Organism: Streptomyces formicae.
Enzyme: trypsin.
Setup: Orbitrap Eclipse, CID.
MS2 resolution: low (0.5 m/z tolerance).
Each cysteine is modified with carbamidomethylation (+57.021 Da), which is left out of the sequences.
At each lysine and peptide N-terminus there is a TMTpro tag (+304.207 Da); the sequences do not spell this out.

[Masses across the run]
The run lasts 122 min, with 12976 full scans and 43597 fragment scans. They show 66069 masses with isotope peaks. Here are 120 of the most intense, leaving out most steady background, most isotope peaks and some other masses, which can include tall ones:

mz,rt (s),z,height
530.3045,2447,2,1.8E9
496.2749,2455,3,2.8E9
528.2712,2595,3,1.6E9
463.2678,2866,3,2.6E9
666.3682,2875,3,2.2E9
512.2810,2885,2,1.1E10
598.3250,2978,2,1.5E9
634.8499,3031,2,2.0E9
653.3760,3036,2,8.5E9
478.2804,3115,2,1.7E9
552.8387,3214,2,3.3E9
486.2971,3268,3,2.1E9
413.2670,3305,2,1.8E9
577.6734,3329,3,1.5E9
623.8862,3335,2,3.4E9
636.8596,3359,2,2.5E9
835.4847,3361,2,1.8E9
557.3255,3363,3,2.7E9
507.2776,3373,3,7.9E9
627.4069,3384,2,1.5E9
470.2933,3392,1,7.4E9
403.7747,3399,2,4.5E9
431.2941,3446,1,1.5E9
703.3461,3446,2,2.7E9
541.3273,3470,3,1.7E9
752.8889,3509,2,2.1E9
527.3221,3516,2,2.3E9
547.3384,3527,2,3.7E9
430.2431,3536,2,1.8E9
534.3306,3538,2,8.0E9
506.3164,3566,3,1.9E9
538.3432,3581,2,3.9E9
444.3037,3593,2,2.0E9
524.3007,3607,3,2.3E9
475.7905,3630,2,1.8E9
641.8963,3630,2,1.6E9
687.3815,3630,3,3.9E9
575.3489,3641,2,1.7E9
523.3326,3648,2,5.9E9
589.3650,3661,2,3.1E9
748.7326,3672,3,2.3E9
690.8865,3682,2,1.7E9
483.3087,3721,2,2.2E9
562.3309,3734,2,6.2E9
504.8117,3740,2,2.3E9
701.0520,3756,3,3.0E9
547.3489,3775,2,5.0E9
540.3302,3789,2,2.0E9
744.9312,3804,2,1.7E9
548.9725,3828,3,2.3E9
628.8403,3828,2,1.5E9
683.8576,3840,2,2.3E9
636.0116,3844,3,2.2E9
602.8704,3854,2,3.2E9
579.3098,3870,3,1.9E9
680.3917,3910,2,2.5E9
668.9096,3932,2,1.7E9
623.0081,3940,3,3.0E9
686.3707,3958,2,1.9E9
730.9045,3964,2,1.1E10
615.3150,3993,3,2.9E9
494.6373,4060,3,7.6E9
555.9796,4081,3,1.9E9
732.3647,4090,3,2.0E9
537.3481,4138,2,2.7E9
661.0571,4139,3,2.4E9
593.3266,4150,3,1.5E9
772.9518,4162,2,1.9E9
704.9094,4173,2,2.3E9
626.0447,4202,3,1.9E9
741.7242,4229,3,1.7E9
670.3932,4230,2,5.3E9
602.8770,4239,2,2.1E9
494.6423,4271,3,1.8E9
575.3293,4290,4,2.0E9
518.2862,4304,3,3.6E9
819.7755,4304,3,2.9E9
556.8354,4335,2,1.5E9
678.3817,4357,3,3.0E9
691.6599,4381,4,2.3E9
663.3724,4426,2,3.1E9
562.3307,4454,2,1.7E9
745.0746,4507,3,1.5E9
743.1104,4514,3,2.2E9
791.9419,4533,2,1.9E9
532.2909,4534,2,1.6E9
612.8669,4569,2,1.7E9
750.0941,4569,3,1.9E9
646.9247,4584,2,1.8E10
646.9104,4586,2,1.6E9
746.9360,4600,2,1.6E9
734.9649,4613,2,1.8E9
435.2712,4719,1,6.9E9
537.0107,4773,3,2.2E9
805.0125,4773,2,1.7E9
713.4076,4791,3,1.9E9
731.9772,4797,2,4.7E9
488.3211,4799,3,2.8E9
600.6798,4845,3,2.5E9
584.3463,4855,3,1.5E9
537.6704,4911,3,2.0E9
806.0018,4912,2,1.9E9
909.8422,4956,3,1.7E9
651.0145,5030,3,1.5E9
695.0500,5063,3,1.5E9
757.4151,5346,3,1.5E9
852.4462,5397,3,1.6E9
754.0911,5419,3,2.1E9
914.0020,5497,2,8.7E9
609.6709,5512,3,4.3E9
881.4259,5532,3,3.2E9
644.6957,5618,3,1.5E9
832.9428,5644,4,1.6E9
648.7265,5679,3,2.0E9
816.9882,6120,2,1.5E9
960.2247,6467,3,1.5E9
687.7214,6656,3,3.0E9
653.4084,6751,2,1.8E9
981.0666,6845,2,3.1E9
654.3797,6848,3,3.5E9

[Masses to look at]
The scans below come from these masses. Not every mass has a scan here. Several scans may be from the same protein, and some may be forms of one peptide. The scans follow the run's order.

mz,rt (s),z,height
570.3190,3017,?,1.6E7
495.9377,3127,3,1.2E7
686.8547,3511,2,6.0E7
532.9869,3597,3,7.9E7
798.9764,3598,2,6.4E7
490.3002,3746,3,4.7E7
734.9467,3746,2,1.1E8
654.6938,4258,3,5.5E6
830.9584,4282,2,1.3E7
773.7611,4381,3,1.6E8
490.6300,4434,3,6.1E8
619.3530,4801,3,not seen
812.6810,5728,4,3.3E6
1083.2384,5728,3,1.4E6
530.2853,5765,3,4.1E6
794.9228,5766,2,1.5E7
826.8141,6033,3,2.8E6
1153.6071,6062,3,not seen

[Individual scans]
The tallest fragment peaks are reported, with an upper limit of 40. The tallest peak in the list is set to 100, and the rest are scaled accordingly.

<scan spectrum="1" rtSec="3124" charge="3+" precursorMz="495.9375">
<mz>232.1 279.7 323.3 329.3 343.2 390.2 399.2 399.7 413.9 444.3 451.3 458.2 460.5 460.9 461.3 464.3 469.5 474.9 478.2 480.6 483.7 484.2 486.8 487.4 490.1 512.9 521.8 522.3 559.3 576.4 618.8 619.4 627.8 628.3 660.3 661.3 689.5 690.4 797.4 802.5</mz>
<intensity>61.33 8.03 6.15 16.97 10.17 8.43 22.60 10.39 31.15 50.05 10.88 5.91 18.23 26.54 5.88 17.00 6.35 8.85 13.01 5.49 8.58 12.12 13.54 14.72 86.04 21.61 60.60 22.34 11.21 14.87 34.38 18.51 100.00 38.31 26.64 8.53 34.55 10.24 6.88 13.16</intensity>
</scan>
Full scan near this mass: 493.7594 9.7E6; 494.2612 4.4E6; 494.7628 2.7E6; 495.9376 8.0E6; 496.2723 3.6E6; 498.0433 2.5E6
Suggested sequence: ASLLHTDPDGR (confidence 99%)
Protein: Siderophore synthetase component, ligase (KY5_5929, A0A291QHF0)
Matched peaks: y2 (232.1) | y7 2+ (399.2) | b5 2+ (413.9) | y4 (444.3) | b6 2+ (464.3) | precursor-H2O 3+ (490.1) | b7 2+ (521.8) | y5 (559.3) | b3 (576.4) | b9-H2O 2+ (618.8) | b9 2+ (627.8) | y6 (660.3) | y6 M+1 (661.3) | b4 (689.5) | b4 M+1 (690.4) | y7 (797.4)

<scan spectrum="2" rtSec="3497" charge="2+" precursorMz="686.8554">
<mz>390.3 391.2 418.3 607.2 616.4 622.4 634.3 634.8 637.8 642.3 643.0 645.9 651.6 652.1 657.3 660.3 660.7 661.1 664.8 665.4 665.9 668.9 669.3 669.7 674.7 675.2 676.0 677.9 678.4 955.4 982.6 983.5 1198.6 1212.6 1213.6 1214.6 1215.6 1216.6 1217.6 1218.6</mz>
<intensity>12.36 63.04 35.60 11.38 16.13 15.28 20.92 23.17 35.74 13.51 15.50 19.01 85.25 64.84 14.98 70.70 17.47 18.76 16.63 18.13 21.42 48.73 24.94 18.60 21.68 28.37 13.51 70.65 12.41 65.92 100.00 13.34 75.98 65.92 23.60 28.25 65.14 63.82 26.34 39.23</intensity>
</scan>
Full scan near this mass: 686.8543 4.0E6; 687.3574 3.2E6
Suggested sequence: IGFSASDTDR (confidence 99%)
Protein: Siderophore synthetase component, ligase (KY5_5929, A0A291QHF0)
Matched peaks: a1 (390.3) | y3 (391.2) | b1 (418.3) | b3 (622.4) | precursor-H2O 2+ (677.9) | y9 (955.4) | b7 (982.6) | b7 M+1 (983.5) | b9 (1198.6)

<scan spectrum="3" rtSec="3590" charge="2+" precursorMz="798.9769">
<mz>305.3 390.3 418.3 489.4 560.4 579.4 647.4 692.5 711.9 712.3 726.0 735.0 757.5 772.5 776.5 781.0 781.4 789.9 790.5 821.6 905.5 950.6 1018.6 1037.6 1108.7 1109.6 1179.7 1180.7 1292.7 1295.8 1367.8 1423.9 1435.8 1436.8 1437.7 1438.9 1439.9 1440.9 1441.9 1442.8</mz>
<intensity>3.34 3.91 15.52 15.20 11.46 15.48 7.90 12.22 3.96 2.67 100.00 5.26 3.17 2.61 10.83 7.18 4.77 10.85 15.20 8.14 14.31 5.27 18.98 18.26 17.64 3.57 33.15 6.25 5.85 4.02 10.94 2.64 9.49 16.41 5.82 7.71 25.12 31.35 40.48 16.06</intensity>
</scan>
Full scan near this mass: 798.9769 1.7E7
Suggested sequence: LAASEEIKQ (confidence 99%)
Protein: Putative membrane protein (KY5_5321, A0A291QF50)
Matched peaks: a1 (390.3) | b1 (418.3) | b2 (489.4) | b3 (560.4) | y2 (579.4) | b4 (647.4) | y3 (692.5) | b8 2+ (726.0) | b5 (776.5) | precursor-H2O 2+ (789.9) | y4 (821.6) | b6 (905.5) | y5 (950.6) | b7 (1018.6) | y6 (1037.6) | y7 (1108.7) | y7 M+1 (1109.6) | y8 (1179.7) | y8 M+1 (1180.7)

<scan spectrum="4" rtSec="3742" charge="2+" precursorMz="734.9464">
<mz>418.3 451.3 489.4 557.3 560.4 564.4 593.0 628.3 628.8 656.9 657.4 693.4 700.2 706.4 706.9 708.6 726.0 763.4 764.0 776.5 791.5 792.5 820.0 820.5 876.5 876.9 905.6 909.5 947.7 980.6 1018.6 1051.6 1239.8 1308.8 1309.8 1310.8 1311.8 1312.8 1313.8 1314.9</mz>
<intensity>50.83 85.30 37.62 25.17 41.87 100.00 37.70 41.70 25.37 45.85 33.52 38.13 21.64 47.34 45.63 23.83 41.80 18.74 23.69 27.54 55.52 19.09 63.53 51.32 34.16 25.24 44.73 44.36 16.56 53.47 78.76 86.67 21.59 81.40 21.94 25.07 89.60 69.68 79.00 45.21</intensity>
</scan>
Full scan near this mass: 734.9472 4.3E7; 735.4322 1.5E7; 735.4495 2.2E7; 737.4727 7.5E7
Compared with scan 3, this peptide measures about 128.06 Da lighter. Shared peaks include that scan's b1, b2, b3, b5, b6 and b7. Moved by the same mass: scan 3's y2 to 451.3 (y1 here), y3 to 564.4 (y2 here), y4 to 693.4 (y3 here), y6 to 909.5 (y5 here), y7 to 980.6 (y6 here).
Suggested sequence: LAASEEIK (confidence 99%)
Protein: Putative membrane protein (KY5_5321, A0A291QF50)
Matched peaks: b1 (418.3) | y1 (451.3) | b2 (489.4) | b3 (560.4) | y2 (564.4) | y3 (693.4) | precursor-H2O 2+ (726.0) | b5 (776.5) | b6 (905.6) | y5 (909.5) | y6 (980.6) | b7 (1018.6) | y7 (1051.6)

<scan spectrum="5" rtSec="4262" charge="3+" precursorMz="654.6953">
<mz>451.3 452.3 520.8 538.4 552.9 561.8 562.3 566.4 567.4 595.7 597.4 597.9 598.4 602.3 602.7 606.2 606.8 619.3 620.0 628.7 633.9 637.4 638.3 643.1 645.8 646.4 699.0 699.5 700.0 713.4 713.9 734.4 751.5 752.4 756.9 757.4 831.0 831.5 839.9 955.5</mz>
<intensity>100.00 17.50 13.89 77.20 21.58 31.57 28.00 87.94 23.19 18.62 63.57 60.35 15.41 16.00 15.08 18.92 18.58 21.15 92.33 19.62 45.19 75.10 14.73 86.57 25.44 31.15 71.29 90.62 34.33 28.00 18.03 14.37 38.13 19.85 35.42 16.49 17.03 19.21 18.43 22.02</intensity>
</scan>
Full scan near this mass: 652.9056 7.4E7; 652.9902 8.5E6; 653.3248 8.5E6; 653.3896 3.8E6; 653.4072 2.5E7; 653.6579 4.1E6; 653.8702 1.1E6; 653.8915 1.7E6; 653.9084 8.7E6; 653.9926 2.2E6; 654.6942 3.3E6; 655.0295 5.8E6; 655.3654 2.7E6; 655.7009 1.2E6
Suggested sequence: YEIDLTTANADK (confidence 85%); else anything else (confidence 15%)
Protein: Histone protein Lsr2 (KY5_4486, A0A291QDE4)
Matched peaks: y1 (451.3) | y1 M+1 (452.3) | b7-H2O 2+ (561.8) | y2 (566.4) | y2 M+1 (567.4) | b2 (597.4) | y3 (637.4) | y3 M+1 (638.3) | b10 2+ (699.0) | y4-NH3 (734.4) | y4 (751.5) | y4 M+1 (752.4)

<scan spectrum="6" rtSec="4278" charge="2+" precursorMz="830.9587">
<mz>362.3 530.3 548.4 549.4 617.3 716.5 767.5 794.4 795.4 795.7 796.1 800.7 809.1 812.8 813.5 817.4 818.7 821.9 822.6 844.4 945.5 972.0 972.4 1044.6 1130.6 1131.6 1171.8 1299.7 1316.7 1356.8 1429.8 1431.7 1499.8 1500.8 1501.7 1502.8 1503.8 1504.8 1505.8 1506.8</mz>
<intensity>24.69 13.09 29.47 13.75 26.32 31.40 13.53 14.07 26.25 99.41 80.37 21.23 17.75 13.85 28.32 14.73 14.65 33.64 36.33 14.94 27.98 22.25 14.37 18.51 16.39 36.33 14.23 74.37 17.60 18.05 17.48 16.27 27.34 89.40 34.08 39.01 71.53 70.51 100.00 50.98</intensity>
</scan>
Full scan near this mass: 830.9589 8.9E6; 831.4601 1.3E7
Suggested sequence: GPASVTAQNWLGR (confidence 99%)
Protein: Glycerol operon regulatory protein (KY5_1138, A0A291Q3T5)
Matched peaks: b1 (362.3) | b3 (530.3) | b4 (617.3) | b5 (716.5) | b6 (817.4) | precursor-H2O 2+ (821.9) | y7 (844.4) | y8 (945.5) | y9 (1044.6) | b9 (1130.6) | y10 (1131.6) | y12 (1299.7) | b10 (1316.7) | b11 (1429.8)

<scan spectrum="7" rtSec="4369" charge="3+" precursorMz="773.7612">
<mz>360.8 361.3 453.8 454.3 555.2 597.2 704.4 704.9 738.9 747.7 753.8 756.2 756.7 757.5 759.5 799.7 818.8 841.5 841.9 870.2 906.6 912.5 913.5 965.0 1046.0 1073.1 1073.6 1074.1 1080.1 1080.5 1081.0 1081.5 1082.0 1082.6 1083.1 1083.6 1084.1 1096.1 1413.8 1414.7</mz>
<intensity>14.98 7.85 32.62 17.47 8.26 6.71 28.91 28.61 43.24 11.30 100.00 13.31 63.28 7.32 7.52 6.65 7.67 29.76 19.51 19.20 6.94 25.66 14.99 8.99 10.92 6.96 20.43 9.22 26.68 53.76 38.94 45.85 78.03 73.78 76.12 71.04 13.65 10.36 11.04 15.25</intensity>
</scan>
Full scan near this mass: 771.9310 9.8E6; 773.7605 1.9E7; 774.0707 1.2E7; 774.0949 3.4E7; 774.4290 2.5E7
Suggested sequence: SYEIDLTTAN[+0.9840]ADKLR (confidence 90%)
Protein: Histone protein Lsr2 (KY5_4486, A0A291QDE4)
Matched peaks: y3 2+ (360.8) | y5 2+ (453.8) | b2 (555.2) | y8 2+ (597.2) | y10 2+ (704.4) | y12 2+ (818.8) | y5 (906.6) | b5 (912.5) | b5 M+1 (913.5) | b14 2+ (1073.1) | b10 (1413.8)

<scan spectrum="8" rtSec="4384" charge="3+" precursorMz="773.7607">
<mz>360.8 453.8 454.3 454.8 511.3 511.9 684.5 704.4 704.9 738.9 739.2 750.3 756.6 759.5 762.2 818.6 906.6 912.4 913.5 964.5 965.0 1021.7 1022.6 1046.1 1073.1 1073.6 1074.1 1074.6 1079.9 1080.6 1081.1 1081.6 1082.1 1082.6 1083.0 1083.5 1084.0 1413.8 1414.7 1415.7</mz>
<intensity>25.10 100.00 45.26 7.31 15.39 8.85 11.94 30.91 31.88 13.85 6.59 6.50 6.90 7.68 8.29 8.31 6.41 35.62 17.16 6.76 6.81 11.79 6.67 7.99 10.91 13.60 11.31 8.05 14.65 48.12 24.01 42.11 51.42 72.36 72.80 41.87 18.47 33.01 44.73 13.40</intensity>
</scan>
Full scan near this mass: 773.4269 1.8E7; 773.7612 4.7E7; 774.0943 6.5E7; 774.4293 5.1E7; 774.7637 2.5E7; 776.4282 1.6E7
Same precursor as scan 7 and at about the same time. Shared peaks include scan 7's b5, b10, b14 2+, y3 2+, y5, y5 2+ and y10 2+.
Suggested sequence: SYEIDLTTAN[+0.9840]ADKLR (confidence 98%)
Protein: Histone protein Lsr2 (KY5_4486, A0A291QDE4)
Matched peaks: y3 2+ (360.8) | y5 2+ (453.8) | y6 2+ (511.3) | b3 (684.5) | y10 2+ (704.4) | y11 2+ (762.2) | y12 2+ or y4-NH3 (818.6) | y5 (906.6) | b5 (912.4) | b5 M+1 (913.5) | y14 2+ (965.0) | y6 (1021.7) | y6 M+1 (1022.6) | b14 2+ (1073.1) | b10 (1413.8)

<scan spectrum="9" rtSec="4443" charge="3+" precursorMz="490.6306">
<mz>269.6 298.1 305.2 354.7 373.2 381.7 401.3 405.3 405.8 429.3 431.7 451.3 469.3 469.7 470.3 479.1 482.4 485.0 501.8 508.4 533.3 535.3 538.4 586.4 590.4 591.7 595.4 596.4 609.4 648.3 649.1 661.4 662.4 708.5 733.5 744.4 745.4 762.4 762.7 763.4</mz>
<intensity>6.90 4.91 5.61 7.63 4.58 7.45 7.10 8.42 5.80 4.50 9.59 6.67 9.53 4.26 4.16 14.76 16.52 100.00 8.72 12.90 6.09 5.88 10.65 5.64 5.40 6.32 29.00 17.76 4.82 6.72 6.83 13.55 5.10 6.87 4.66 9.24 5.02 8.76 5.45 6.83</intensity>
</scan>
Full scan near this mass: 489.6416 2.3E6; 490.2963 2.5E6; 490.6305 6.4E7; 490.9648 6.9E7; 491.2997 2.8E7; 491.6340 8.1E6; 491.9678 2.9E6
Suggested sequence: LDGATLGHLIR (confidence 99%)
Protein: Siderophore synthetase component, ligase (KY5_5929, A0A291QHF0)
Matched peaks: y3 (401.3) | y7 2+ (405.3) | y9 2+ (469.3) | precursor-H2O 3+ (485.0) | b2 (533.3) | b8 2+ (535.3) | y4 (538.4) | b3 (590.4) | y5 (595.4) | b4 (661.4) | b4 M+1 (662.4) | y6 (708.5) | b5 (762.4)

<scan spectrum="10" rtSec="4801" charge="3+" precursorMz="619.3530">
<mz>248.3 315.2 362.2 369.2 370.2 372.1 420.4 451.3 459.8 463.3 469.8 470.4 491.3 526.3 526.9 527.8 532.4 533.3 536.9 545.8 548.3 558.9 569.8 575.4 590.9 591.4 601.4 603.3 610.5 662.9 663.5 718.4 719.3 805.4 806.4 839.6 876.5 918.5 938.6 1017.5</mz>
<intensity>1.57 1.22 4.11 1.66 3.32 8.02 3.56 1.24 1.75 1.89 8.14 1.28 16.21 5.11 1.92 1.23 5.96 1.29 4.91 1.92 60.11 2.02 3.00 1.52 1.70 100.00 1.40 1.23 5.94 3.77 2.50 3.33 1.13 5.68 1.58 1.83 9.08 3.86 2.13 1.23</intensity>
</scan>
Suggested sequence: VQPPLVISDADLER (confidence 90%)
Protein: Acetylornithine aminotransferase (KY5_0298c, A0A291Q1E7)
Matched peaks: b5 2+ (420.4) | b6 2+ (469.8) | b7 2+ (526.3) | b8 2+ (569.8) | y6 (718.4) | y6 M+1 (719.3) | y7 (805.4) | y7 M+1 (806.4) | y8 (918.5) | b6 (938.6) | y9 (1017.5)

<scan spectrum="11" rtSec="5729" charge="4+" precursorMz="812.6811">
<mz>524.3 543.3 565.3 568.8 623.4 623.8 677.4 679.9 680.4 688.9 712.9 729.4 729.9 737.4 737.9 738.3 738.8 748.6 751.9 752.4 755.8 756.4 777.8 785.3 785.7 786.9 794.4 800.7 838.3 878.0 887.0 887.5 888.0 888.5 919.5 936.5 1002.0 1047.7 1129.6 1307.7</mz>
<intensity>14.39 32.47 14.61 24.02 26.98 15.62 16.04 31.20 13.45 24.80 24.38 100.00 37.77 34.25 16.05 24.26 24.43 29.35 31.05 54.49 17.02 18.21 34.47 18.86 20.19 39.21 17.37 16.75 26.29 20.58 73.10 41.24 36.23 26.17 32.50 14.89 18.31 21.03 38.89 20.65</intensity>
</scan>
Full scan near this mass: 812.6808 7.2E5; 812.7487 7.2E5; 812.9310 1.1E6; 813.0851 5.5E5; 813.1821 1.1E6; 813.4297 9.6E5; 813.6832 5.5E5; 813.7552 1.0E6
Suggested sequence: TAAGLDDVLDTVEAVDICTPTPTHK (confidence 90%)
Protein: Myo-inositol 2-dehydrogenase (KY5_7290, A0A291QL72)
Matched peaks: y8 2+ (623.8) | b12 2+ (738.8) | y4 (786.9) | y13 2+ (887.0) | b8 (1047.7)

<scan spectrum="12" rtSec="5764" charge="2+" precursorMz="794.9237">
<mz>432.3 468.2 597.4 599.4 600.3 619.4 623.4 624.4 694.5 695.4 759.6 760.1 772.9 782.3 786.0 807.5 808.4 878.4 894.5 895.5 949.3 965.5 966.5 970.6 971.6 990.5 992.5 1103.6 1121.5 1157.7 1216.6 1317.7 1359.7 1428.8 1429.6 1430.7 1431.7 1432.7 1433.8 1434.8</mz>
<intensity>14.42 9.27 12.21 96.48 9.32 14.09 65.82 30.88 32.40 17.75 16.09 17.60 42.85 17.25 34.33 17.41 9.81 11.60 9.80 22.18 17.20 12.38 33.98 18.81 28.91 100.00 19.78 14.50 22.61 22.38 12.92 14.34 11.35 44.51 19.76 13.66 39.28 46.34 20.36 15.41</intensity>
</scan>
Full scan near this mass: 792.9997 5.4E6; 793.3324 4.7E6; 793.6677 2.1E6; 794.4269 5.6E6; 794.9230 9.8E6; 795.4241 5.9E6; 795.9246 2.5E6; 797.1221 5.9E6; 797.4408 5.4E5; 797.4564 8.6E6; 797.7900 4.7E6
Suggested sequence: YEMFDLLTPR (confidence 99%)
Protein: Siderophore synthetase component, ligase (KY5_5929, A0A291QHF0)
Matched peaks: b1 (468.2) | b2 (597.4) | y5 (599.4) | y5 M+1 (600.3) | precursor-H2O 2+ (786.0) | b5 (990.5) | y8 (992.5) | b6 (1103.6) | y9 (1121.5) | b7 (1216.6) | b8 (1317.7)

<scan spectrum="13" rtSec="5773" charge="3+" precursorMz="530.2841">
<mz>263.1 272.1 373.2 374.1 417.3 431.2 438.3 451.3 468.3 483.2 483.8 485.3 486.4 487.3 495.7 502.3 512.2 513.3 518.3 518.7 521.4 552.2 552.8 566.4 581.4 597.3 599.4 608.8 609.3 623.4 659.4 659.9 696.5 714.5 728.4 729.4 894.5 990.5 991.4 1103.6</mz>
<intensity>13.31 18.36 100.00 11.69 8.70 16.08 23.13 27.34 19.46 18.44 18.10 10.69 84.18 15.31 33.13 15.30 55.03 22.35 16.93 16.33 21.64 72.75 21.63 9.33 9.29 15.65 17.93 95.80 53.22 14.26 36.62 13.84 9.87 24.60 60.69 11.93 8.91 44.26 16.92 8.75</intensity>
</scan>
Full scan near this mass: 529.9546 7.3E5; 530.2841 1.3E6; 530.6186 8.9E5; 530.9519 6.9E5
Same neutral mass as scan 12, at another charge and at about the same time. The peaks in common include that scan's b1, b2, b5, b6 and y5.
Suggested sequence: YEMFDLLTPR (confidence 99%)
Protein: Siderophore synthetase component, ligase (KY5_5929, A0A291QHF0)
Matched peaks: y2 (272.1) | y3 (373.2) | y3 M+1 (374.1) | y7 2+ (431.2) | b4 2+ (438.3) | b1 (468.3) | y4 (486.4) | y4 M+1 (487.3) | b5 2+ (495.7) | b6 2+ (552.2) | y5-H2O (581.4) | b2 (597.3) | y5 (599.4) | b7 2+ (608.8) | b8 2+ (659.4) | y6-H2O (696.5) | y6 (714.5) | b3 (728.4) | b3 M+1 (729.4) | b5 (990.5) | b5 M+1 (991.4) | b6 (1103.6)

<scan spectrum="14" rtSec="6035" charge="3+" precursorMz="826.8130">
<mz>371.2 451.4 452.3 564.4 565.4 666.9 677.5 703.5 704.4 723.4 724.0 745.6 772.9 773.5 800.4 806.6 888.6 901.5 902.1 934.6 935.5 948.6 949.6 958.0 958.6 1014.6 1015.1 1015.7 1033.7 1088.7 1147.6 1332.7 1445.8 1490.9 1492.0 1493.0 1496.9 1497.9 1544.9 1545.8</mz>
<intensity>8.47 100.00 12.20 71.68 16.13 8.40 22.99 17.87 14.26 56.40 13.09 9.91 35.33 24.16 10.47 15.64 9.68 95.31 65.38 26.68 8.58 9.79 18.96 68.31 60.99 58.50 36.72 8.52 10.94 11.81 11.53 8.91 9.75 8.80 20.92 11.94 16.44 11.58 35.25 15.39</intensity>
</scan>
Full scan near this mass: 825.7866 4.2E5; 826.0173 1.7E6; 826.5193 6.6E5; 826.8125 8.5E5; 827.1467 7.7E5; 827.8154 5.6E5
Suggested sequence: VLDLGCGQGQLVQELLK (confidence 99%)
Protein: Small RNA 2'-O-methyltransferase (KY5_6115, A0A291QI62)
Matched peaks: y1 (451.4) | y1 M+1 (452.3) | y2 (564.4) | y2 M+1 (565.4) | y3 (677.5) | b11 2+ (723.4) | b4 (745.6) | b12 2+ (772.9) | y4 (806.6) | b14 2+ (901.5) | y5 (934.6) | y5 M+1 (935.5) | b15 2+ (958.0) | b16 2+ (1014.6) | y6 (1033.7) | b8 (1147.6) | b10 (1332.7) | b11 (1445.8) | b12 (1544.9) | b12 M+1 (1545.8)

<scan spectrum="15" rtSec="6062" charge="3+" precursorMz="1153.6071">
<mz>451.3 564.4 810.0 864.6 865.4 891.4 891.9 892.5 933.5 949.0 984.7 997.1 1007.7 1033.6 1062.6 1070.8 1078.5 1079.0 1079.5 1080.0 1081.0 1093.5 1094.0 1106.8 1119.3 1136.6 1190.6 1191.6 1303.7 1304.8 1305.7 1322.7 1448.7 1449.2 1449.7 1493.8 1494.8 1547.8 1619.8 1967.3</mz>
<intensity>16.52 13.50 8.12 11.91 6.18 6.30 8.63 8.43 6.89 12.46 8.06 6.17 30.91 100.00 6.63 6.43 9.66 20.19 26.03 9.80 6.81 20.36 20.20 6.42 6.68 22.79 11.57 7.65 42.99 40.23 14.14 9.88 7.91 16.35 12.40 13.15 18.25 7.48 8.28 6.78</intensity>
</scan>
Suggested sequence: LAEVTDQELPFAYLANGGGETIDN[+0.9840]ALK (confidence 80%); else anything else (confidence 20%)
Protein: Acetylornithine aminotransferase (KY5_0298c, A0A291Q1E7), if the peptide is right
Matched peaks: y1 (451.3) | y2 (564.4) | b12 2+ (810.0) | b13 2+ (891.9) | b6 (933.5) | a7 (1033.6) | y7-NH3 (1062.6) | y18 2+ (1079.0) | y7 (1079.5) | b9 (1303.7) | b9 M+1 (1304.8) | y10 (1322.7) | b25 2+ (1448.7) | y12 (1493.8) | b11 (1547.8)

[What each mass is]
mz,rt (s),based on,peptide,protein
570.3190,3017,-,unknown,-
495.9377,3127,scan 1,ASLLHTDPDGR,"Siderophore synthetase component, ligase (A0A291QHF0)"
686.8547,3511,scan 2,IGFSASDTDR,"Siderophore synthetase component, ligase (A0A291QHF0)"
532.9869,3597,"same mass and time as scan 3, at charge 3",LAASEEIKQ,Putative membrane protein (A0A291QF50)
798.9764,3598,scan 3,LAASEEIKQ,Putative membrane protein (A0A291QF50)
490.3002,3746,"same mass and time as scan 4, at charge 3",LAASEEIK,Putative membrane protein (A0A291QF50)
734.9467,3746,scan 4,LAASEEIK,Putative membrane protein (A0A291QF50)
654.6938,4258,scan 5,YEIDLTTANADK,Histone protein Lsr2 (A0A291QDE4)
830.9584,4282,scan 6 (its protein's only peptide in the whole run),GPASVTAQNWLGR,Glycerol operon regulatory protein (A0A291Q3T5) (rests on one peptide)
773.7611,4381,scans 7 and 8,SYEIDLTTAN[+0.9840]ADKLR,Histone protein Lsr2 (A0A291QDE4)
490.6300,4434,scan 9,LDGATLGHLIR,"Siderophore synthetase component, ligase (A0A291QHF0)"
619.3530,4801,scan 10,VQPPLVISDADLER,Acetylornithine aminotransferase (A0A291Q1E7)
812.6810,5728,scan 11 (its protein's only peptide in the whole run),TAAGLDDVLDTVEAVDICTPTPTHK,Myo-inositol 2-dehydrogenase (A0A291QL72) (rests on one peptide)
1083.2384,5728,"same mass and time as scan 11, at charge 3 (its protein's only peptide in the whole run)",TAAGLDDVLDTVEAVDICTPTPTHK,Myo-inositol 2-dehydrogenase (A0A291QL72) (rests on one peptide)
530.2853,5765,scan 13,YEMFDLLTPR,"Siderophore synthetase component, ligase (A0A291QHF0)"
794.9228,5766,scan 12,YEMFDLLTPR,"Siderophore synthetase component, ligase (A0A291QHF0)"
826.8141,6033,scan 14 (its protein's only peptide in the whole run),VLDLGCGQGQLVQELLK,Small RNA 2'-O-methyltransferase (A0A291QI62) (rests on one peptide)
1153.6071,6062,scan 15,LAEVTDQELPFAYLANGGGETIDN[+0.9840]ALK (uncertain),"Acetylornithine aminotransferase (A0A291Q1E7), if the peptide is right"

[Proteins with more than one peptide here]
- Scans 1, 2, 9, 12 and 13: 4 peptides of Siderophore synthetase component, ligase (KY5_5929, A0A291QHF0). These scans cover residues 131-141, 188-197, 414-424 and 575-584 of its 622 residues.
- Scans 3 and 4: 2 peptides of Putative membrane protein (KY5_5321, A0A291QF50). These scans cover residues 19-27 of its 347 residues.
- Scans 5, 7 and 8: 2 peptides of Histone protein Lsr2 (KY5_4486, A0A291QDE4). These scans cover residues 30-44 of its 112 residues.